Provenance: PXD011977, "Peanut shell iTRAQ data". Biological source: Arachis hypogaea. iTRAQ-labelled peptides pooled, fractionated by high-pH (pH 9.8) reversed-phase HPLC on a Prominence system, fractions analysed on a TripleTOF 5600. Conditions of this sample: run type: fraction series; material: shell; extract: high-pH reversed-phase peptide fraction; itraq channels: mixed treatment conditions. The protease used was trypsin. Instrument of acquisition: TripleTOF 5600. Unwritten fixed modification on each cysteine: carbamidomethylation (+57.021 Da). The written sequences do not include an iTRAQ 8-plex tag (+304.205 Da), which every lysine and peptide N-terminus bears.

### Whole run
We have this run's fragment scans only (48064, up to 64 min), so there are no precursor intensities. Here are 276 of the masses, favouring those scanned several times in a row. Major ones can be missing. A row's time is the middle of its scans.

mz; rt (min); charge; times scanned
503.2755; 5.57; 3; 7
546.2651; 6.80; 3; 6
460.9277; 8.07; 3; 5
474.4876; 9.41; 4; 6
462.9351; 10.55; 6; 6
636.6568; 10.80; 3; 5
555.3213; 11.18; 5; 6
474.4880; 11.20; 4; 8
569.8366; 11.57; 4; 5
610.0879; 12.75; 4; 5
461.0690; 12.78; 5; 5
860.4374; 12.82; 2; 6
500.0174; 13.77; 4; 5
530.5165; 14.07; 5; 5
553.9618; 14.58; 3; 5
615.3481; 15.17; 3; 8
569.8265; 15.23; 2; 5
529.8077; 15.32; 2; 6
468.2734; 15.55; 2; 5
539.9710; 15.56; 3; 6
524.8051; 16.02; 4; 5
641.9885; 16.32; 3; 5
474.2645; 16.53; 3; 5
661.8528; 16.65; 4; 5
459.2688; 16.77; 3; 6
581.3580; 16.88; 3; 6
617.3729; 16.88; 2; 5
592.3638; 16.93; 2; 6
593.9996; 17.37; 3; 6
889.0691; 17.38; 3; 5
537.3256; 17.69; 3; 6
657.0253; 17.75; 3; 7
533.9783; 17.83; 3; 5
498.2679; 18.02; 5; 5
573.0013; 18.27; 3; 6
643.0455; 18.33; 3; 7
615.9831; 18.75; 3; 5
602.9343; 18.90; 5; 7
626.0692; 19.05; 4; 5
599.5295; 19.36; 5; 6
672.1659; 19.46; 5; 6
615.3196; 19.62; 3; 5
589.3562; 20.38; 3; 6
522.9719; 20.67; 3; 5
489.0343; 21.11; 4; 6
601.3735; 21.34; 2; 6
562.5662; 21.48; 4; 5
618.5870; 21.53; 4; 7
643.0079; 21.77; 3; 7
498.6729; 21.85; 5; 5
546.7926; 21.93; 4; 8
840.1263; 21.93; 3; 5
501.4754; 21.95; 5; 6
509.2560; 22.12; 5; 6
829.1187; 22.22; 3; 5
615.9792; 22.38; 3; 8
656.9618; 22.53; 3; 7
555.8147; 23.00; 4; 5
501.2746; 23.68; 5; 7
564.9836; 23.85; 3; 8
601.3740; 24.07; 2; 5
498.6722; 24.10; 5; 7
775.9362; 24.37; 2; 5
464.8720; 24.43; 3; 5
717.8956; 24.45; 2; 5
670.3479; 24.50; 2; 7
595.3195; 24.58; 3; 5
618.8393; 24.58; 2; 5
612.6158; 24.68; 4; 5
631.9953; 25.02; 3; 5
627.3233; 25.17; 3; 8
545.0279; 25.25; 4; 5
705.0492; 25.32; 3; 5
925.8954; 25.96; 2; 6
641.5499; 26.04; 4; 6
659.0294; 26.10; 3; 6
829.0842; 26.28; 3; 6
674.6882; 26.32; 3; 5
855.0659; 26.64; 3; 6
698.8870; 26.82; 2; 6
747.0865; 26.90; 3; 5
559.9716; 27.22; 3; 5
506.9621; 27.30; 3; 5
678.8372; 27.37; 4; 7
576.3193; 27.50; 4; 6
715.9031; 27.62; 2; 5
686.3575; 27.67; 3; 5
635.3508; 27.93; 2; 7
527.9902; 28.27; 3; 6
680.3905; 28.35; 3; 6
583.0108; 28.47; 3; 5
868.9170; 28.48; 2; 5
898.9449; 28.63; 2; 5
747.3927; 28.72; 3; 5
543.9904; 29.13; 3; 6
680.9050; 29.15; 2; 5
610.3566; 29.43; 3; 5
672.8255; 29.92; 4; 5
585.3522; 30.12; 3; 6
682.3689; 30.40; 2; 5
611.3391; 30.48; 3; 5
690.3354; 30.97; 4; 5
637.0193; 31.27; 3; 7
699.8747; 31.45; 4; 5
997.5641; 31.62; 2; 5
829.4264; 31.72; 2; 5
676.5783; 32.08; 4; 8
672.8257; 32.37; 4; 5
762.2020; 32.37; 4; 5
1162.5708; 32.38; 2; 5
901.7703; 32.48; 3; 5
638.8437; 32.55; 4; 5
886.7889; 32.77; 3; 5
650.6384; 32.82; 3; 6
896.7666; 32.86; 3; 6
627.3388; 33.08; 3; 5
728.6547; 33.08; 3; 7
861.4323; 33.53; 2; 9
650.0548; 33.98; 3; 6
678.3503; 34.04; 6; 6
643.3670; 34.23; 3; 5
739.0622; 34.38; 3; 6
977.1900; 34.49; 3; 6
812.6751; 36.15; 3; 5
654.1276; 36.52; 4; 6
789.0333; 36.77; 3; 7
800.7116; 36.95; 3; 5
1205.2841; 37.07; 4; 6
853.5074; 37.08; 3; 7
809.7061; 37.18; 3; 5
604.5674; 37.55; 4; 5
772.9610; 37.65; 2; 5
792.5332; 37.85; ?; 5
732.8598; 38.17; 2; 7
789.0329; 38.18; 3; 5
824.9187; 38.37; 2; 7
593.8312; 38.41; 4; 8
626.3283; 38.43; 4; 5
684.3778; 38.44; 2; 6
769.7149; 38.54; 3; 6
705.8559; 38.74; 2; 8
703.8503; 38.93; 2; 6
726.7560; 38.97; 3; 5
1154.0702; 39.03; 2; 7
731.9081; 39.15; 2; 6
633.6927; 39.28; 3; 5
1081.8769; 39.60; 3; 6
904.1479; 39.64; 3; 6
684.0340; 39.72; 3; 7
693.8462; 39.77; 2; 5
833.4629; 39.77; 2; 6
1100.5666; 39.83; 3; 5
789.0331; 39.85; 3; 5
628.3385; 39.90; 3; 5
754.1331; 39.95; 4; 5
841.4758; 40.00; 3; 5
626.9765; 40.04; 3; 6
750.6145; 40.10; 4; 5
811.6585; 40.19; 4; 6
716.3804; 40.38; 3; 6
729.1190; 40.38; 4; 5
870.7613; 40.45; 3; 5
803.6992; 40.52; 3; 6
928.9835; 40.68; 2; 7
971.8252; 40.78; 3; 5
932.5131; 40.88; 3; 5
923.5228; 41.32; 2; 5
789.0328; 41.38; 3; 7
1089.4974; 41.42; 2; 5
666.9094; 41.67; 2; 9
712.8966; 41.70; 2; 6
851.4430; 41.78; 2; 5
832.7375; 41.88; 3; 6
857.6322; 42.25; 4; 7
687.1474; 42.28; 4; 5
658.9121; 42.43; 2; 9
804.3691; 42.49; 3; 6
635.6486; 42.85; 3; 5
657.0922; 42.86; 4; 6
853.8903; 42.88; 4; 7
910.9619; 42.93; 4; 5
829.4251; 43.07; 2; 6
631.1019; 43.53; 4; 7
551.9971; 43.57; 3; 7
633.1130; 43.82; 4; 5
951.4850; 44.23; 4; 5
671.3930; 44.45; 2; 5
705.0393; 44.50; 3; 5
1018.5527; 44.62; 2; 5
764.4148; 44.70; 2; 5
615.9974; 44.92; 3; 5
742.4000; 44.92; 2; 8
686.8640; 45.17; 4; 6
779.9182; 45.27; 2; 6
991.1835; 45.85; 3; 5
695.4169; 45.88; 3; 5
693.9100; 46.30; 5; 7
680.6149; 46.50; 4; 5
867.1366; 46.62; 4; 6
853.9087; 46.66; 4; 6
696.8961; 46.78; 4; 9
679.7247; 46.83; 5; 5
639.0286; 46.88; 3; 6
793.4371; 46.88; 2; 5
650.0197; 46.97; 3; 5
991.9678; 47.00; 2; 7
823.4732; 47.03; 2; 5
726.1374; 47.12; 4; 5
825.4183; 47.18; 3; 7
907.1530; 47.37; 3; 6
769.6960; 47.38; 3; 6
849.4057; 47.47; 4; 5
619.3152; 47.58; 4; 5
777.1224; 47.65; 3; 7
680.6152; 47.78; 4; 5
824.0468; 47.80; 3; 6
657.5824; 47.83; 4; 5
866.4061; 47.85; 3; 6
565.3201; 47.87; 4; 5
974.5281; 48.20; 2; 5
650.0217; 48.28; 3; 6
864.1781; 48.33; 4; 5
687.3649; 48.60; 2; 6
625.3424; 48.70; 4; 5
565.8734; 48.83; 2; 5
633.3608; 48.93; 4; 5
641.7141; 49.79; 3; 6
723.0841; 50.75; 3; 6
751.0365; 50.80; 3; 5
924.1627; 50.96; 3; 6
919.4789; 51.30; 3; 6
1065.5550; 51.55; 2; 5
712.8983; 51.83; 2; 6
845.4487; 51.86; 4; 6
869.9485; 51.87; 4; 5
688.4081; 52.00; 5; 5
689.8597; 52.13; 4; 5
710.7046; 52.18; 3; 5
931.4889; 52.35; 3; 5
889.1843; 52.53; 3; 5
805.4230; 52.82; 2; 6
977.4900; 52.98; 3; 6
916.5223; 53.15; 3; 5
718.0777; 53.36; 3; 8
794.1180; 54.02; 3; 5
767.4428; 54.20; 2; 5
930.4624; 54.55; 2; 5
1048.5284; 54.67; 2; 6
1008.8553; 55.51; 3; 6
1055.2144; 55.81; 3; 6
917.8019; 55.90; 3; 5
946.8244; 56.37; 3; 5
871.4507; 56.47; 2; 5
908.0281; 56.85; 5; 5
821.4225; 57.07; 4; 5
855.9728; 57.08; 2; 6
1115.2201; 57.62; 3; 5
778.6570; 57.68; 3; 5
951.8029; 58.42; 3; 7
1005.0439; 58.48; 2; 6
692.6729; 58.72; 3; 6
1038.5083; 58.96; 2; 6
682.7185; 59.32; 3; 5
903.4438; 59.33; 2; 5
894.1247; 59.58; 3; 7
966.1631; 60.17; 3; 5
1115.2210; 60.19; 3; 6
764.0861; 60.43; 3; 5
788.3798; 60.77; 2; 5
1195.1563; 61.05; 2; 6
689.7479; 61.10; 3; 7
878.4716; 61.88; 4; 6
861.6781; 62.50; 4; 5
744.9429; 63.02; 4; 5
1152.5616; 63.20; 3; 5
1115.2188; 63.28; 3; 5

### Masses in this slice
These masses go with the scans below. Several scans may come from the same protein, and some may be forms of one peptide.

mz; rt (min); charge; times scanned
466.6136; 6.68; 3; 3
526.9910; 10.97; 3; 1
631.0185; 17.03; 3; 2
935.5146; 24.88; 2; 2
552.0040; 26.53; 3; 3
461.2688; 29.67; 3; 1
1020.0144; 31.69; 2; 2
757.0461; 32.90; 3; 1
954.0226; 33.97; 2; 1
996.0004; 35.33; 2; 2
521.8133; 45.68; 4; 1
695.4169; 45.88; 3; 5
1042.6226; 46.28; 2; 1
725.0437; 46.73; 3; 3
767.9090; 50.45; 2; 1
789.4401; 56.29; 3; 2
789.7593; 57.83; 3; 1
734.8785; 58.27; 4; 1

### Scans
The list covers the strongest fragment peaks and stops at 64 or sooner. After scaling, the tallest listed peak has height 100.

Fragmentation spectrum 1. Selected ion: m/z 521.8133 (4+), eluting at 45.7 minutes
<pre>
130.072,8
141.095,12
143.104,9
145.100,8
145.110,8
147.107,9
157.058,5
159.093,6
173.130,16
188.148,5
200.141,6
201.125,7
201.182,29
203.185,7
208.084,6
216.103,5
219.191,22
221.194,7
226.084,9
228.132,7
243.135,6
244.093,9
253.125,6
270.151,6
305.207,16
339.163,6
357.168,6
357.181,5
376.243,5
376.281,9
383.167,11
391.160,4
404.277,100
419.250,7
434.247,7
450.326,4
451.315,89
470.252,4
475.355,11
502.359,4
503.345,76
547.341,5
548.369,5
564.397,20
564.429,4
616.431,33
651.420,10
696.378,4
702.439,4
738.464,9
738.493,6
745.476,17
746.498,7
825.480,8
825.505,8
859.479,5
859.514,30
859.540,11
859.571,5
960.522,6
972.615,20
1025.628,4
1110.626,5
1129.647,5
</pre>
Plausible peptides:
  VVLENLSSLSSSLK, 99%
Ions assigned:
y1+ 451.315
y2+ 564.397
y4+ 738.464
y5+ 825.505
y7+ 1025.628
b1+ 404.277
b2+ 503.345
b3+ 616.431
b4+ 745.476
b5+ 859.514
b6+ 972.615
b8-NH3+ 1129.647
a1+ 376.281
a2+ 475.355
int NL-CO 200.141
int NL 228.132
int EN 244.093

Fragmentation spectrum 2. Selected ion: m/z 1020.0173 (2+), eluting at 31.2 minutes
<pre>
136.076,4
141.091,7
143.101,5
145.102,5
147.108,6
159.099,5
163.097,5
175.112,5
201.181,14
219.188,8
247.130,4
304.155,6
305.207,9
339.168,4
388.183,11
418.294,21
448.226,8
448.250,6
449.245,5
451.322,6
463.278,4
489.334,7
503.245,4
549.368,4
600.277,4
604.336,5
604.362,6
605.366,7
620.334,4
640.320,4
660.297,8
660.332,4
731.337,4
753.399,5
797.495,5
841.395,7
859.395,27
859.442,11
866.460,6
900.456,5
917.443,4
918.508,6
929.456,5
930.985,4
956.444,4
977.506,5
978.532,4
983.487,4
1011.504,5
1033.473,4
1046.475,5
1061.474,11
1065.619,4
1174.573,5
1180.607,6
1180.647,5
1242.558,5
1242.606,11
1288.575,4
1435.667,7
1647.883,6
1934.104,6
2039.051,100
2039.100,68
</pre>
Plausible peptides:
  IADFDLSNQAPDMAAR, 99%
Ions assigned:
y4+ 448.226
y6+ 660.297
y7+ 731.337
y8+ 859.395
y12+ 1288.575
y13+ 1435.667
b1+ 418.294
b2+ 489.334
b3+ 604.362
b5+ 866.460
b8+ 1180.607
y8-H2O+ 841.395
y9-NH3+ 956.444
precursor-NH3++ 1011.504

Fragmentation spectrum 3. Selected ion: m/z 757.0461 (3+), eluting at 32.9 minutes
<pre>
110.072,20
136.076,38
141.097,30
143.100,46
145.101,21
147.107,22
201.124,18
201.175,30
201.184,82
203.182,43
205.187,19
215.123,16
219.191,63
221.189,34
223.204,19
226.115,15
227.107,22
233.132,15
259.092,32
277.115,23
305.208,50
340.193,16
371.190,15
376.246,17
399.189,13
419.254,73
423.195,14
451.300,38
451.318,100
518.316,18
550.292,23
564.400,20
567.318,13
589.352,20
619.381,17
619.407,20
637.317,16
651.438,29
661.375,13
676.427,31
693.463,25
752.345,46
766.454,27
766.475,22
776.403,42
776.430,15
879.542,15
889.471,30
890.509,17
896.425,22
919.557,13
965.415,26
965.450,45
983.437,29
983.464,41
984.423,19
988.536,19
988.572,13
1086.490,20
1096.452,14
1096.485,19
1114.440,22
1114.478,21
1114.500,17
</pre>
Plausible peptides:
  NMSDSGSMFELDSLK, 99%
Ions assigned:
y1+ 451.318
y2+ 564.400
y3+ 651.438
y4+ 766.454
y5+ 879.542
b1+ 419.254
b2+ 550.292
b3+ 637.317
b4+ 752.345
b7+ 983.437
b8+ 1114.478
b7-H2O+ 965.415
b8-H2O+ 1096.485

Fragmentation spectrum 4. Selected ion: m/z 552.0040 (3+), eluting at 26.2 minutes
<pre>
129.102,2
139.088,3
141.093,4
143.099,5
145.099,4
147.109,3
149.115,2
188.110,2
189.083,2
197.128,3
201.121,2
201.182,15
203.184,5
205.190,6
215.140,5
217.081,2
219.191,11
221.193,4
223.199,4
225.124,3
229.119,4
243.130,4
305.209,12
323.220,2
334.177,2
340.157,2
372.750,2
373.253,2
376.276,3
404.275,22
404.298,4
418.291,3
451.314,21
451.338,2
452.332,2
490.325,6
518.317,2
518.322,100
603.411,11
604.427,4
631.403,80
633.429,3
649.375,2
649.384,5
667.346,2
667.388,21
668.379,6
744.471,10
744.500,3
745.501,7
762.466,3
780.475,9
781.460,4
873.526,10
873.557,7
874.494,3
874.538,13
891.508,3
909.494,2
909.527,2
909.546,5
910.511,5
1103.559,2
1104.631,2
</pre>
Plausible peptides:
  VNIIELDTK at M+1, 99%
Ions assigned:
y1+ 451.314
y3+ 667.388
y4+ 780.475
y5+ 909.527
b1+ 404.275
b2+ 518.322
b3+ 631.403
b4+ 744.500
b5+ 873.526
y3-H2O+ 649.384
y4-H2O+ 762.466
y5-H2O+ 891.508
a1+ 376.276
a2+ 490.325
a3+ 603.411
int LD-CO 201.121
int IE-CO 215.140
int DT 217.081
int LD 229.119
int IE 243.130
cleaved tag 305.209
b4+ isotope 745.501
b5+ isotope 874.538

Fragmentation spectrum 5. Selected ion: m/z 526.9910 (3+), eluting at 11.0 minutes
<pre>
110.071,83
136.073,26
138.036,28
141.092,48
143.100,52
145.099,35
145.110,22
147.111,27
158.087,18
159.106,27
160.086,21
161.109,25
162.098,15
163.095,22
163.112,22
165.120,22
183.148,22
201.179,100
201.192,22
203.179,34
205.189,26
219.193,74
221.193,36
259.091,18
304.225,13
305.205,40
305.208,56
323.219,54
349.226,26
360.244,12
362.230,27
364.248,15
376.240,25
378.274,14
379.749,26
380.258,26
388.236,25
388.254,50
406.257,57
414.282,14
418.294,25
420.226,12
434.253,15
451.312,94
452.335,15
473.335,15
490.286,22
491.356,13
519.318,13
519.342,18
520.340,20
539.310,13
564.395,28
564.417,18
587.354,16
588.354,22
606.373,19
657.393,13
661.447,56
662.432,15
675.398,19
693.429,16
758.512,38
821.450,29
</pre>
Plausible peptides:
  TISSQPPLK, 99%
Ions assigned:
y1+ 451.312
y2+ 564.395
y3+ 661.447
y4++ 379.749
y8++ 587.354
b1+ 406.257
b2+ 519.342
b3+ 606.373
b5+ 821.450
b3-H2O+ 588.354
b4-H2O+ 675.398
cleaved tag 305.208

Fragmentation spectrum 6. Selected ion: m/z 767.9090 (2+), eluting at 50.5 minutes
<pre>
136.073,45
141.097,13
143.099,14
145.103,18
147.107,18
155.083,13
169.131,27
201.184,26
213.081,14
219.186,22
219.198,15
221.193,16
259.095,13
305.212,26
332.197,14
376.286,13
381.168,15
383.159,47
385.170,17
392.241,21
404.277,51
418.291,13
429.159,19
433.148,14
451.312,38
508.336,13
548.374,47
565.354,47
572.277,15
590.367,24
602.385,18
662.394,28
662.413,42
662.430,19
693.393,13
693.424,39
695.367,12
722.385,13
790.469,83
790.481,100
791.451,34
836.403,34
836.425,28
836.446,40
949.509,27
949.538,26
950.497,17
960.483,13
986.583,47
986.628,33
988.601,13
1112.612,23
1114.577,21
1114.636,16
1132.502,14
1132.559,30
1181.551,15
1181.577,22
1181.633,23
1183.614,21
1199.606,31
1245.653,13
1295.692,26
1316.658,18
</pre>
Plausible peptides: unassigned
A peptide near this m/z would explain some peaks: VWMDLYSIPVPGAGGK/3 at m/z 766.76, with y2+ 508.336, y5+ 693.424, y6+ 790.469, b4+ 836.425, b5+ 949.509, b7+ 1199.606

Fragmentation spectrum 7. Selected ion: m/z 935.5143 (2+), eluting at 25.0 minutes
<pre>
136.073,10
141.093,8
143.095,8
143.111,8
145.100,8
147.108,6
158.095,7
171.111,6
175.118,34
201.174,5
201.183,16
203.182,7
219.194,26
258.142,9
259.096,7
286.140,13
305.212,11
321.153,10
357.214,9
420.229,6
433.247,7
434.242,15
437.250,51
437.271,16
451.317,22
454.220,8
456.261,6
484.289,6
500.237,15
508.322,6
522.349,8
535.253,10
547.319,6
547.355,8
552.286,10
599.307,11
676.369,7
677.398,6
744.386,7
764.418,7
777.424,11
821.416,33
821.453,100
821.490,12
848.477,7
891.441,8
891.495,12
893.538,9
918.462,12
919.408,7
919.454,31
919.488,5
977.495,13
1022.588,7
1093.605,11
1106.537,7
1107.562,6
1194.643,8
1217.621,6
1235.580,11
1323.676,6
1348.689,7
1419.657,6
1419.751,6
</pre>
Plausible peptides:
  ELETAEEEIAK, 99%
Ions assigned:
y1+ 451.317
y2+ 522.349
y5+ 893.538
y6+ 1022.588
y7+ 1093.605
y8+ 1194.643
y9+ 1323.676
b3+ 676.369
b4+ 777.424
b5+ 848.477
b6+ 977.495
b7+ 1106.537
b8+ 1235.580
b9+ 1348.689
y10-NH3+ 1419.751
cleaved tag 305.212

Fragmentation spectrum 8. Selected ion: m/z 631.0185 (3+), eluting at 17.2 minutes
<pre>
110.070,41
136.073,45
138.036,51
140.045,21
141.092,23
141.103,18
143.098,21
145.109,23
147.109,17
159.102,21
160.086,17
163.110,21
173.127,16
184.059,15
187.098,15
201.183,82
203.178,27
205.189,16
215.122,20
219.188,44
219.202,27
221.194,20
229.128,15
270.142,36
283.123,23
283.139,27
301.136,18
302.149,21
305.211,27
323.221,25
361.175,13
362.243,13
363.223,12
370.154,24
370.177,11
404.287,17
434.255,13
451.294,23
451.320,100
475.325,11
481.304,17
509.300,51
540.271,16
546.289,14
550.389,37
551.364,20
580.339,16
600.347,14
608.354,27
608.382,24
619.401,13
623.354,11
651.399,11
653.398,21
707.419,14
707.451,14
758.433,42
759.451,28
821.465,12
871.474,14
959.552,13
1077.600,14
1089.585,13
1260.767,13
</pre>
Plausible peptides:
  GFVVNQAGYAEK, 99%
Ions assigned:
y1+ 451.320
y3+ 651.399
y5+ 871.474
b2+ 509.300
b3+ 608.382
b4+ 707.451
b8+ 1077.600
a2+ 481.304
immonium Y 136.073
cleaved tag 305.211

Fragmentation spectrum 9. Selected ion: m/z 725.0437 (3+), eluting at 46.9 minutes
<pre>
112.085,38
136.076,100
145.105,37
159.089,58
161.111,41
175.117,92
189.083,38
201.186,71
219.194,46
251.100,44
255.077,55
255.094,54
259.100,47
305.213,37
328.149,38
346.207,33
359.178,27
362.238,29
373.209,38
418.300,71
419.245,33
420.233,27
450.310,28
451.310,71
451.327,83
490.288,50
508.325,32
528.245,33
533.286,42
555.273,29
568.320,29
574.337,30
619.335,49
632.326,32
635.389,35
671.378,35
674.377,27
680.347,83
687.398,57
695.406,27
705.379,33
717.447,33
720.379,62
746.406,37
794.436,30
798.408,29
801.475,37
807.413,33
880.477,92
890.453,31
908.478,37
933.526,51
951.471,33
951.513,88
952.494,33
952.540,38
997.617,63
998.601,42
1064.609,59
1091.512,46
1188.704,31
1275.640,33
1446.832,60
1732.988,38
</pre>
Plausible peptides:
  GQETSTNSIASIFAWTR, 99%
Ions assigned:
y1+ 175.117
y4+ 533.286
y5+ 680.347
y7+ 880.477
y8+ 951.513
y9+ 1064.609
b1+ 362.238
b2+ 490.288
b3+ 619.335
b4+ 720.379
b5+ 807.413
b6+ 908.478
b6-H2O+ 890.453
b8-H2O+ 1091.512
b10-H2O+ 1275.640
immonium W 159.089
cleaved tag 305.213

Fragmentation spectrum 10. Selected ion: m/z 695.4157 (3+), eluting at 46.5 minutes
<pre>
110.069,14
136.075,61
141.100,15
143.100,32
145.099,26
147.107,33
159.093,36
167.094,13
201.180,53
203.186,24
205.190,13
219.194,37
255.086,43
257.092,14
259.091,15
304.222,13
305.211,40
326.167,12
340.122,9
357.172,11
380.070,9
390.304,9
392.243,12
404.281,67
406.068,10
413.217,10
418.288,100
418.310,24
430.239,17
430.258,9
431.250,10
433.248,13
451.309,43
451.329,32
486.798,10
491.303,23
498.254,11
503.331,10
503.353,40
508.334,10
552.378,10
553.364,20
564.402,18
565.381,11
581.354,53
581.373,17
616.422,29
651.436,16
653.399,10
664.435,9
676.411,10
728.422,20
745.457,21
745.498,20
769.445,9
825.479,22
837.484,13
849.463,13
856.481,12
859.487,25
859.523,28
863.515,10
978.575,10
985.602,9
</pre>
The same neutral mass as scan 1, in a different charge state. The peaks in common include scan 1's b1+, b2+, b5+ and y2+.
Plausible peptides:
  VVLENLSSLSSSLK, 90%
Ions assigned:
y2+ 564.402
y3+ 651.436
b1+ 404.281
b2+ 503.353
b5+ 859.523
cleaved tag 305.211

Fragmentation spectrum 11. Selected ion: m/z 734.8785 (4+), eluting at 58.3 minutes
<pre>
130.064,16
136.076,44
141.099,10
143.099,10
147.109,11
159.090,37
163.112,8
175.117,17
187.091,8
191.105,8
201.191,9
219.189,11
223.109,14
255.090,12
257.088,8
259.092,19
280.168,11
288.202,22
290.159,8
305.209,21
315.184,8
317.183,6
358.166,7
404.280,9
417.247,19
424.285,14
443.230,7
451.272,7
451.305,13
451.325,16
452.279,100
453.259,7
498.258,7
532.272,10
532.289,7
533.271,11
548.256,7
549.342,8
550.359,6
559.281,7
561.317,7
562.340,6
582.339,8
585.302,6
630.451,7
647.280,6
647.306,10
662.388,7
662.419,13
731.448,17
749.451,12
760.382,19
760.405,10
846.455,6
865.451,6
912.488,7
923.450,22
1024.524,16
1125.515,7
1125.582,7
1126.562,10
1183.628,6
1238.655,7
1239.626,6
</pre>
Plausible peptides:
  FPISYSNAQSWLLTTYLDDELR, 99%
Ions assigned:
y1+ 175.117
y2+ 288.202
y3+ 417.247
y4+ 532.272
y5+ 647.306
y6+ 760.382
y7+ 923.450
b1+ 452.279
b2+ 549.342
b3+ 662.419
b4+ 749.451
b4-H2O+ 731.448
a1+ 424.285
immonium Y 136.076
immonium W 159.090

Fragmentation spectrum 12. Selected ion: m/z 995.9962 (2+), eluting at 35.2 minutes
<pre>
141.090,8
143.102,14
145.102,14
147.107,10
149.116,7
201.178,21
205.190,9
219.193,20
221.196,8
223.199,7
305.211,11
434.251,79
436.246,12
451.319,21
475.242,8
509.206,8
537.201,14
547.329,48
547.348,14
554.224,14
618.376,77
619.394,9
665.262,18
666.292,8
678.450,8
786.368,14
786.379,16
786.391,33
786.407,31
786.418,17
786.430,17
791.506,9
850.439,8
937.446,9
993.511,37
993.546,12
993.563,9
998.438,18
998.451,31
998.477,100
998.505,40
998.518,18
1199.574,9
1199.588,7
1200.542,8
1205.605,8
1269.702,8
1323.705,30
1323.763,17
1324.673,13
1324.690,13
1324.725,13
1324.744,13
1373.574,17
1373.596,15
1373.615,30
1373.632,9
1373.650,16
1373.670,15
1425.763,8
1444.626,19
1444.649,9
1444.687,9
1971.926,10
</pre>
Plausible peptides:
  ELAPYDPDWYYVR, 90%
Ions assigned:
y5+ 786.391
y7+ 998.477
y10+ 1373.615
y11+ 1444.649
b1+ 434.251
b2+ 547.348
b3+ 618.376
b6+ 993.511
b8+ 1205.605
b9-H2O+ 1373.670
cleaved tag 305.211

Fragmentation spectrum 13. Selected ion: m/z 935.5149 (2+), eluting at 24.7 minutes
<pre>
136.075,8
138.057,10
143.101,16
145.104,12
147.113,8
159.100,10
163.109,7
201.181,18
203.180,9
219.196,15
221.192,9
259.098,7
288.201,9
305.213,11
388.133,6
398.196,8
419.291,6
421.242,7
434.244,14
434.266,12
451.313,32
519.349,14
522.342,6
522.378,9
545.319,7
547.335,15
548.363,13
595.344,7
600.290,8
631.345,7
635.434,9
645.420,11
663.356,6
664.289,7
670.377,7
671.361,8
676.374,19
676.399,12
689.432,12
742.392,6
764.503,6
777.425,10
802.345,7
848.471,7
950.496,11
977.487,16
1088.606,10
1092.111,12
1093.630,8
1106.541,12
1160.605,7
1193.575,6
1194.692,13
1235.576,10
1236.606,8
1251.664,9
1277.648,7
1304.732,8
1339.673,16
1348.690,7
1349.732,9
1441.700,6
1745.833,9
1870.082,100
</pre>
Same precursor as scan 7 and at about the same time. Recurring here: that scan's b3+, b4+, b5+, b6+, b7+, b8+, y1+ and y2+.
Plausible peptides:
  ELETAEEEIAK, 99%
Ions assigned:
y1+ 451.313
y2+ 522.342
y3+ 635.434
b1+ 434.244
b2+ 547.335
b3+ 676.374
b4+ 777.425
b5+ 848.471
b6+ 977.487
b7+ 1106.541
b8+ 1235.576
a2+ 519.349

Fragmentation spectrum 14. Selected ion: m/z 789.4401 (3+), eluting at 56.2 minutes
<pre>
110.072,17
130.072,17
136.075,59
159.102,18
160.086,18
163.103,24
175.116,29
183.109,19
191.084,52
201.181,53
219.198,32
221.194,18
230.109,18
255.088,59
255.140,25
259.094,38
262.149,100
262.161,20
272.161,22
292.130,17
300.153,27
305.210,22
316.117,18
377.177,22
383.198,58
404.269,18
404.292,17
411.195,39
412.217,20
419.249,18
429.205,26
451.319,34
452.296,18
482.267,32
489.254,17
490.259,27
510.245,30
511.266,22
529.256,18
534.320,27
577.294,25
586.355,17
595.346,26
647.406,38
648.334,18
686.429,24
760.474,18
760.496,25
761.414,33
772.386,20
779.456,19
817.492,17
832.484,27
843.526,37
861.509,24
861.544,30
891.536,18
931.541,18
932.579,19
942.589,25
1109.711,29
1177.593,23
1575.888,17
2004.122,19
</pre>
Plausible peptides:
  ASALLTVQTLSSELASLN[Deamidated]SR, 99%
Ions assigned:
y1+ 175.116
y2+ 262.149
y3+ 377.177
y4+ 490.259
y5+ 577.294
y6+ 648.334
y7+ 761.414
y9++ 489.254
y11+ 1177.593
b3+ 534.320
b4+ 647.406
b5+ 760.496
b6+ 861.544
b6-H2O+ 843.526
b7-H2O+ 942.589
int SAL 272.161
cleaved tag 305.210

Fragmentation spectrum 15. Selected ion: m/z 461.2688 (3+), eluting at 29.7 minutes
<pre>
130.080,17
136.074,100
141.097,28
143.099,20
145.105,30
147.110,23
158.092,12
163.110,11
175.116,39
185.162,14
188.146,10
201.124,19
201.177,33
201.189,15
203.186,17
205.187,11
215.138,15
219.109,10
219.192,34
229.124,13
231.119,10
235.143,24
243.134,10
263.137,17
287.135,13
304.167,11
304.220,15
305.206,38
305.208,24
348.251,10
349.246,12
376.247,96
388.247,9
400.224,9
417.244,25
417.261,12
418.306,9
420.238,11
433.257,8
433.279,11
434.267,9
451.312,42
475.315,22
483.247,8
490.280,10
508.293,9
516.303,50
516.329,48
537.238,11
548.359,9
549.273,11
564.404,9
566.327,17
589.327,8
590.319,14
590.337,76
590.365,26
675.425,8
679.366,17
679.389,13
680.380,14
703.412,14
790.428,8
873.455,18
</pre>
Plausible peptides:
  AVDLYVLER, 99%
Ions assigned:
y1+ 175.116
y2+ 304.167
y3+ 417.244
y4+ 516.303
y5+ 679.366
b1+ 376.247
b2+ 475.315
b3+ 590.337
b4+ 703.412
y1-NH3+ 158.092
y2-NH3+ 287.135
y3-NH3+ 400.224
a1+ 348.251
a4+ 675.425
immonium Y 136.074
cleaved tag 305.208

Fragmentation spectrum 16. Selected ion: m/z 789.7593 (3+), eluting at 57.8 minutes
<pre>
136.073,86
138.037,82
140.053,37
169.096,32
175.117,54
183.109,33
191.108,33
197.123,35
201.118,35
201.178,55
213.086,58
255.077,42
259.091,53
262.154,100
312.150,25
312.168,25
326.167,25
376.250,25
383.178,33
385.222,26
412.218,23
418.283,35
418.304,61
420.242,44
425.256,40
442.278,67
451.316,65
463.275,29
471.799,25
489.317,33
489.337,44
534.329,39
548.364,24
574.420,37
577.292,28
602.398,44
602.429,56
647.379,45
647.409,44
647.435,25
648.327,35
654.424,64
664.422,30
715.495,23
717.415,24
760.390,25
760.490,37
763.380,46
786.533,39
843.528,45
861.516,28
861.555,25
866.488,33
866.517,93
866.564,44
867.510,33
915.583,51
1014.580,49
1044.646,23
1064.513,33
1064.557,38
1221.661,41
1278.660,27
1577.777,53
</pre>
Compared with scan 14, the neutral mass is about 0.96 Da heavier. Shared peaks include that scan's b3+, b4+, b5+, y1+, y2+, y5+ and y6+.
Plausible peptides:
  ASALLTVQ[Deamidated]TLSSELASLN[Deamidated]SR, 50%
  ASALLTVQTLSSELASLN[Deamidated]SR at M+1, 45%
Either deamidation, or the instrument picked a heavier isotope.
Ions assigned (best match):
y1+ 175.117
y2+ 262.154
y5+ 577.292
y6+ 648.327
y10+ 1064.513
y12+ 1278.660
b1+ 376.250
b2+ 463.275
b3+ 534.329
b4+ 647.409
b5+ 760.490
b6-H2O+ 843.528

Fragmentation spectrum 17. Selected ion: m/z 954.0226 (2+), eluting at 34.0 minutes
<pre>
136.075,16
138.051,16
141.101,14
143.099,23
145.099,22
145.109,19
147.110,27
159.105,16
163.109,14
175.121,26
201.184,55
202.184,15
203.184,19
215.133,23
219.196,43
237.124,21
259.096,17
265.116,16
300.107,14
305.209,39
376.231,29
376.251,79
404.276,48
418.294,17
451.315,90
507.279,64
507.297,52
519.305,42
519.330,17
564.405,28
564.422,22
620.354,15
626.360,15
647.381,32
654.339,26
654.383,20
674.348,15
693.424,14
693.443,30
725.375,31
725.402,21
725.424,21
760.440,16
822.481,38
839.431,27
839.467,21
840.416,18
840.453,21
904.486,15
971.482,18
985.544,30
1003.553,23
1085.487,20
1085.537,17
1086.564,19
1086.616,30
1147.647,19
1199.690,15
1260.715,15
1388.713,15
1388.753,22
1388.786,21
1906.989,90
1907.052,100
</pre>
Plausible peptides: not identified

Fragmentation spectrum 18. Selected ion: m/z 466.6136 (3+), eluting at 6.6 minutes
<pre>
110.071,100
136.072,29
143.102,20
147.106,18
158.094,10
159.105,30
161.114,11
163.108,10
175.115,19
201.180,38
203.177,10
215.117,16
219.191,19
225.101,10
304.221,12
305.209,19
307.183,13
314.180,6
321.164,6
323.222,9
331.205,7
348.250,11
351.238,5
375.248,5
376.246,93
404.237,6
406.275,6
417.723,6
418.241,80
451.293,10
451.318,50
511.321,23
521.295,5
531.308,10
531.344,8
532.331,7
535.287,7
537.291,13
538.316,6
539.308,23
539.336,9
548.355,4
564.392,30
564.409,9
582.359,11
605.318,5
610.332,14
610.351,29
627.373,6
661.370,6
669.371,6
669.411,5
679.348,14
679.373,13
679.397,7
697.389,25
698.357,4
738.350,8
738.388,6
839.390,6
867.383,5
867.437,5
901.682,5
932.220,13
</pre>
Plausible peptides:
  AYASHLK, 99%
Ions assigned:
y1+ 451.318
y2+ 564.409
y3++ 351.238
b1+ 376.246
b2+ 539.308
b3+ 610.351
b4+ 697.389
b5++ 417.723
b2-H2O+ 521.295
b4-H2O+ 679.373
a1+ 348.250
a2+ 511.321
a3+ 582.359
immonium H 110.071

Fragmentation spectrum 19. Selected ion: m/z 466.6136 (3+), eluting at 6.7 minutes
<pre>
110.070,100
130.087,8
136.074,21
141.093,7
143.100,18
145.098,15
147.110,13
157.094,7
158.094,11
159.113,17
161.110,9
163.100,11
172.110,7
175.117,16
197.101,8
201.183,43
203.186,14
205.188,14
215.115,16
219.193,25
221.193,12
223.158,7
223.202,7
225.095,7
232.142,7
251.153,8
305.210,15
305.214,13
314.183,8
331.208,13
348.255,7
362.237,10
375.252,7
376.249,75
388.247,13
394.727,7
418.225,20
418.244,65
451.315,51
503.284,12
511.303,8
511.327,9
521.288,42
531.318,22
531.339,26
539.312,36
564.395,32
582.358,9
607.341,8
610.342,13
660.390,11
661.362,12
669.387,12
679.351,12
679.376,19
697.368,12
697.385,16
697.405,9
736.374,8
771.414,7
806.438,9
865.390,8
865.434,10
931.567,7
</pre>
The same precursor as scan 18 and at about the same time. The peaks in common include scan 18's b1+, b2+, b3+, b4+, y1+ and y2+.
Plausible peptides:
  AYASHLK, 99%
Ions assigned:
y1+ 451.315
y2+ 564.395
b1+ 376.249
b2+ 539.312
b3+ 610.342
b4+ 697.385
y6-NH3++ 503.284
b4-H2O+ 679.376
a1+ 348.255
a2+ 511.327
a3+ 582.358
a4+ 669.387
immonium H 110.070
immonium Y 136.074
cleaved tag 305.210

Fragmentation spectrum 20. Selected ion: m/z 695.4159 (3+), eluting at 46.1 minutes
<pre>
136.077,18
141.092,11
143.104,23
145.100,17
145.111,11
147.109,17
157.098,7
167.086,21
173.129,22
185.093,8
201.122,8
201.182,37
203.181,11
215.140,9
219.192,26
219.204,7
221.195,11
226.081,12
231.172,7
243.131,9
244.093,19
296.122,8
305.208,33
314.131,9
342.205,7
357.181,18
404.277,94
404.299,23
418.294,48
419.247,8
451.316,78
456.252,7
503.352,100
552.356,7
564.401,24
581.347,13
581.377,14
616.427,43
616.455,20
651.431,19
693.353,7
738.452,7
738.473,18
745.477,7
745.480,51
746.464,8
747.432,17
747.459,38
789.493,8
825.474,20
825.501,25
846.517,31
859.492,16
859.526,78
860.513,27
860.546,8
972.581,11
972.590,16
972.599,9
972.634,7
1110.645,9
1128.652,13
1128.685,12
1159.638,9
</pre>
Same precursor as scan 10 and at about the same time. Shared peaks include scan 10's b1+, b2+, b5+, y2+ and y3+.
Plausible peptides:
  VVLENLSSLSSSLK, 99%
Ions assigned:
y1+ 451.316
y2+ 564.401
y3+ 651.431
y4+ 738.473
y5+ 825.501
b1+ 404.277
b2+ 503.352
b3+ 616.427
b4+ 745.477
b5+ 859.526
b6+ 972.599
b8-H2O+ 1128.652

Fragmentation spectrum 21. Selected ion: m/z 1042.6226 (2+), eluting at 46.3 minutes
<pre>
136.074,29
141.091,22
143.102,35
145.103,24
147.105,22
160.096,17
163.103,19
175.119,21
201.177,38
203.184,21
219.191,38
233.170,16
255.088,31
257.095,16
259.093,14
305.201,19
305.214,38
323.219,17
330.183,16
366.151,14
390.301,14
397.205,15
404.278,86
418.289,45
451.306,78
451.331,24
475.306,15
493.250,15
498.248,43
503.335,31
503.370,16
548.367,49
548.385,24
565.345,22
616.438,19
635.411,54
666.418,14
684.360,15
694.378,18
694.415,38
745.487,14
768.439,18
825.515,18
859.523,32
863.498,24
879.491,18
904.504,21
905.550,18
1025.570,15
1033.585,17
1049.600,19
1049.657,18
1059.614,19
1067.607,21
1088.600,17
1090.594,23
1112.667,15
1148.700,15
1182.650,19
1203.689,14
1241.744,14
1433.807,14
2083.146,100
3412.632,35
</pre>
The same neutral mass as scan 20, in a different charge state and at about the same time. The peaks in common include scan 20's b1+, b3+, b4+, b5+ and y5+.
Plausible peptides:
  VVLENLSSLSSSLK, 90%
Ions assigned:
y5+ 825.515
y8+ 1112.667
b1+ 404.278
b3+ 616.438
b4+ 745.487
b5+ 859.523
b11+ 1433.807
b9-H2O+ 1241.744
cleaved tag 305.214

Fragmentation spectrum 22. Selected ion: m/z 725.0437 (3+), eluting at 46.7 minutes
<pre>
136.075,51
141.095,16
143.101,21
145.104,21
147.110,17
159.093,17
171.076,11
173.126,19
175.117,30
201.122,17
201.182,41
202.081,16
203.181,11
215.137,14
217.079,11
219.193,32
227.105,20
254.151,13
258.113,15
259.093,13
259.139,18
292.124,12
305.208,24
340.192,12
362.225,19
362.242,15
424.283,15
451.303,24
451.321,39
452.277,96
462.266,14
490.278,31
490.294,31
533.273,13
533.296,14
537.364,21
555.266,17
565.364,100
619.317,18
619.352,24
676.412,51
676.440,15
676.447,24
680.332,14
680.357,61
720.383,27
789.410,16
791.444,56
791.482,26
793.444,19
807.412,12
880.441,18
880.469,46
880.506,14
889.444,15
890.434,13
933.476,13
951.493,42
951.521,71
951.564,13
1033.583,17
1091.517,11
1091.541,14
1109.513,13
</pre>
The same precursor as scan 9 and at about the same time. Shared peaks include that scan's b2+, b4+, b5+, y1+, y4+, y5+, y7+ and y8+.
Plausible peptides:
  GQETSTNSIASIFAWTR, 99%
Ions assigned:
y1+ 175.117
y4+ 533.273
y5+ 680.357
y6+ 793.444
y7+ 880.469
y8+ 951.493
b2+ 490.294
b4+ 720.383
b5+ 807.412
y2-NH3+ 259.139
y8-H2O+ 933.476
b5-H2O+ 789.410
b6-H2O+ 890.434
b8-H2O+ 1091.517
immonium W 159.093

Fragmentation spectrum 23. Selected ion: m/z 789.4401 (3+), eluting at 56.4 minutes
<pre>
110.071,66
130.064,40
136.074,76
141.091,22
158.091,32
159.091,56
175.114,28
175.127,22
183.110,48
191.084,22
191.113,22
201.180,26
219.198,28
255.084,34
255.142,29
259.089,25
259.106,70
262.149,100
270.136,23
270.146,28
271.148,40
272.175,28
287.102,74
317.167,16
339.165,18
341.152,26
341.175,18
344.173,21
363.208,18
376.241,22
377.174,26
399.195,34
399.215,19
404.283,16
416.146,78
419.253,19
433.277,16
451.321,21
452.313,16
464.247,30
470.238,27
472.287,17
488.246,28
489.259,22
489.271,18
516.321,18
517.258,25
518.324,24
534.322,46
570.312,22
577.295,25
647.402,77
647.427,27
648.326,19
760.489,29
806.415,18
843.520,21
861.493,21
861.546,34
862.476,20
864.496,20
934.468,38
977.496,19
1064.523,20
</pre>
The same precursor as scan 14 and at about the same time. Recurring here: scan 14's b3+, b4+, b5+, b6+, y2+, y3+, y5+ and y6+.
Plausible peptides:
  ASALLTVQTLSSELASLN[Deamidated]SR, 98%
Ions assigned:
y2+ 262.149
y3+ 377.174
y5+ 577.295
y6+ 648.326
y9+ 977.496
y10+ 1064.523
b3+ 534.322
b4+ 647.402
b5+ 760.489
b6+ 861.546
y1-NH3+ 158.091
b6-H2O+ 843.520

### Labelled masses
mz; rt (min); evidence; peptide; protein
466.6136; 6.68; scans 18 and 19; AYASHLK; 40S ribosomal protein (A0A445DAE7)
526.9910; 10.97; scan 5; TISSQPPLK; Plastid lipid-associated protein/fibrillin conserved domain-containing protein (A0A445DJV5)
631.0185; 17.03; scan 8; GFVVNQAGYAEK; PX domain-containing protein (A0A444YDM6)
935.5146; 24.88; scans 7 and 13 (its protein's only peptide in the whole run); ELETAEEEIAK; protein-disulfide reductase (A0A444ZVS4) (rests on one peptide)
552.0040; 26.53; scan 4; VNIIELDTK at M+1; 40S ribosomal protein (A0A445DAE7)
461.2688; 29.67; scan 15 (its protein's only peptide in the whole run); AVDLYVLER; non-specific serine/threonine protein kinase (A0A445BGR9) (rests on one peptide)
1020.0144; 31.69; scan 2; IADFDLSNQAPDMAAR; non-specific serine/threonine protein kinase (A0A444YIX7)
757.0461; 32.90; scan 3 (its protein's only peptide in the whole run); NMSDSGSMFELDSLK; TATA element modulatory factor 1 TATA binding domain-containing protein (A0A445CIF7) (rests on one peptide)
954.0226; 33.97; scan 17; unknown; -
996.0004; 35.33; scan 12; ELAPYDPDWYYVR; a variant or close relative of 40S ribosomal protein (A0A445DAE7)
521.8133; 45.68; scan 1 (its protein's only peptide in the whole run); VVLENLSSLSSSLK; Dolichyl-diphosphooligosaccharide--protein glycosyltransferase subunit 2 (A0A445EFV7) (rests on one peptide)
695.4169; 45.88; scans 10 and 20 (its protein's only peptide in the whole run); VVLENLSSLSSSLK; Dolichyl-diphosphooligosaccharide--protein glycosyltransferase subunit 2 (A0A445EFV7) (rests on one peptide)
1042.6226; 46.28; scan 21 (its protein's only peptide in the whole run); VVLENLSSLSSSLK; Dolichyl-diphosphooligosaccharide--protein glycosyltransferase subunit 2 (A0A445EFV7) (rests on one peptide)
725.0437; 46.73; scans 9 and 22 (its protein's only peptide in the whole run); GQETSTNSIASIFAWTR; Isocitrate dehydrogenase [NADP] (A0A444YZ62) (rests on one peptide)
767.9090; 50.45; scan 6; unknown; -
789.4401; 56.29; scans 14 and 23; ASALLTVQTLSSELASLN[Deamidated]SR; PX domain-containing protein (A0A444YDM6)
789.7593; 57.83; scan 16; ASALLTVQ[Deamidated]TLSSELASLN[Deamidated]SR (uncertain); PX domain-containing protein (A0A444YDM6)
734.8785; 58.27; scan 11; FPISYSNAQSWLLTTYLDDELR; Plastid lipid-associated protein/fibrillin conserved domain-containing protein (A0A445DJV5)

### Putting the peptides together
- Scans 4, 12, 18 and 19: 3 peptides of 40S ribosomal protein (Ahy_A04g017240, A0A445DAE7) or of its close relatives.
- Scans 5 and 11: 2 peptides of Plastid lipid-associated protein/fibrillin conserved domain-containing protein (Ahy_A04g021162, A0A445DJV5). These scans cover residues 259-289 of its 310 residues.
- Scans 8, 14, 16 and 23: 2 peptides of PX domain-containing protein (Ahy_B07g088085, A0A444YDM6). These scans cover residues 428-447 and 518-529 of its 713 residues.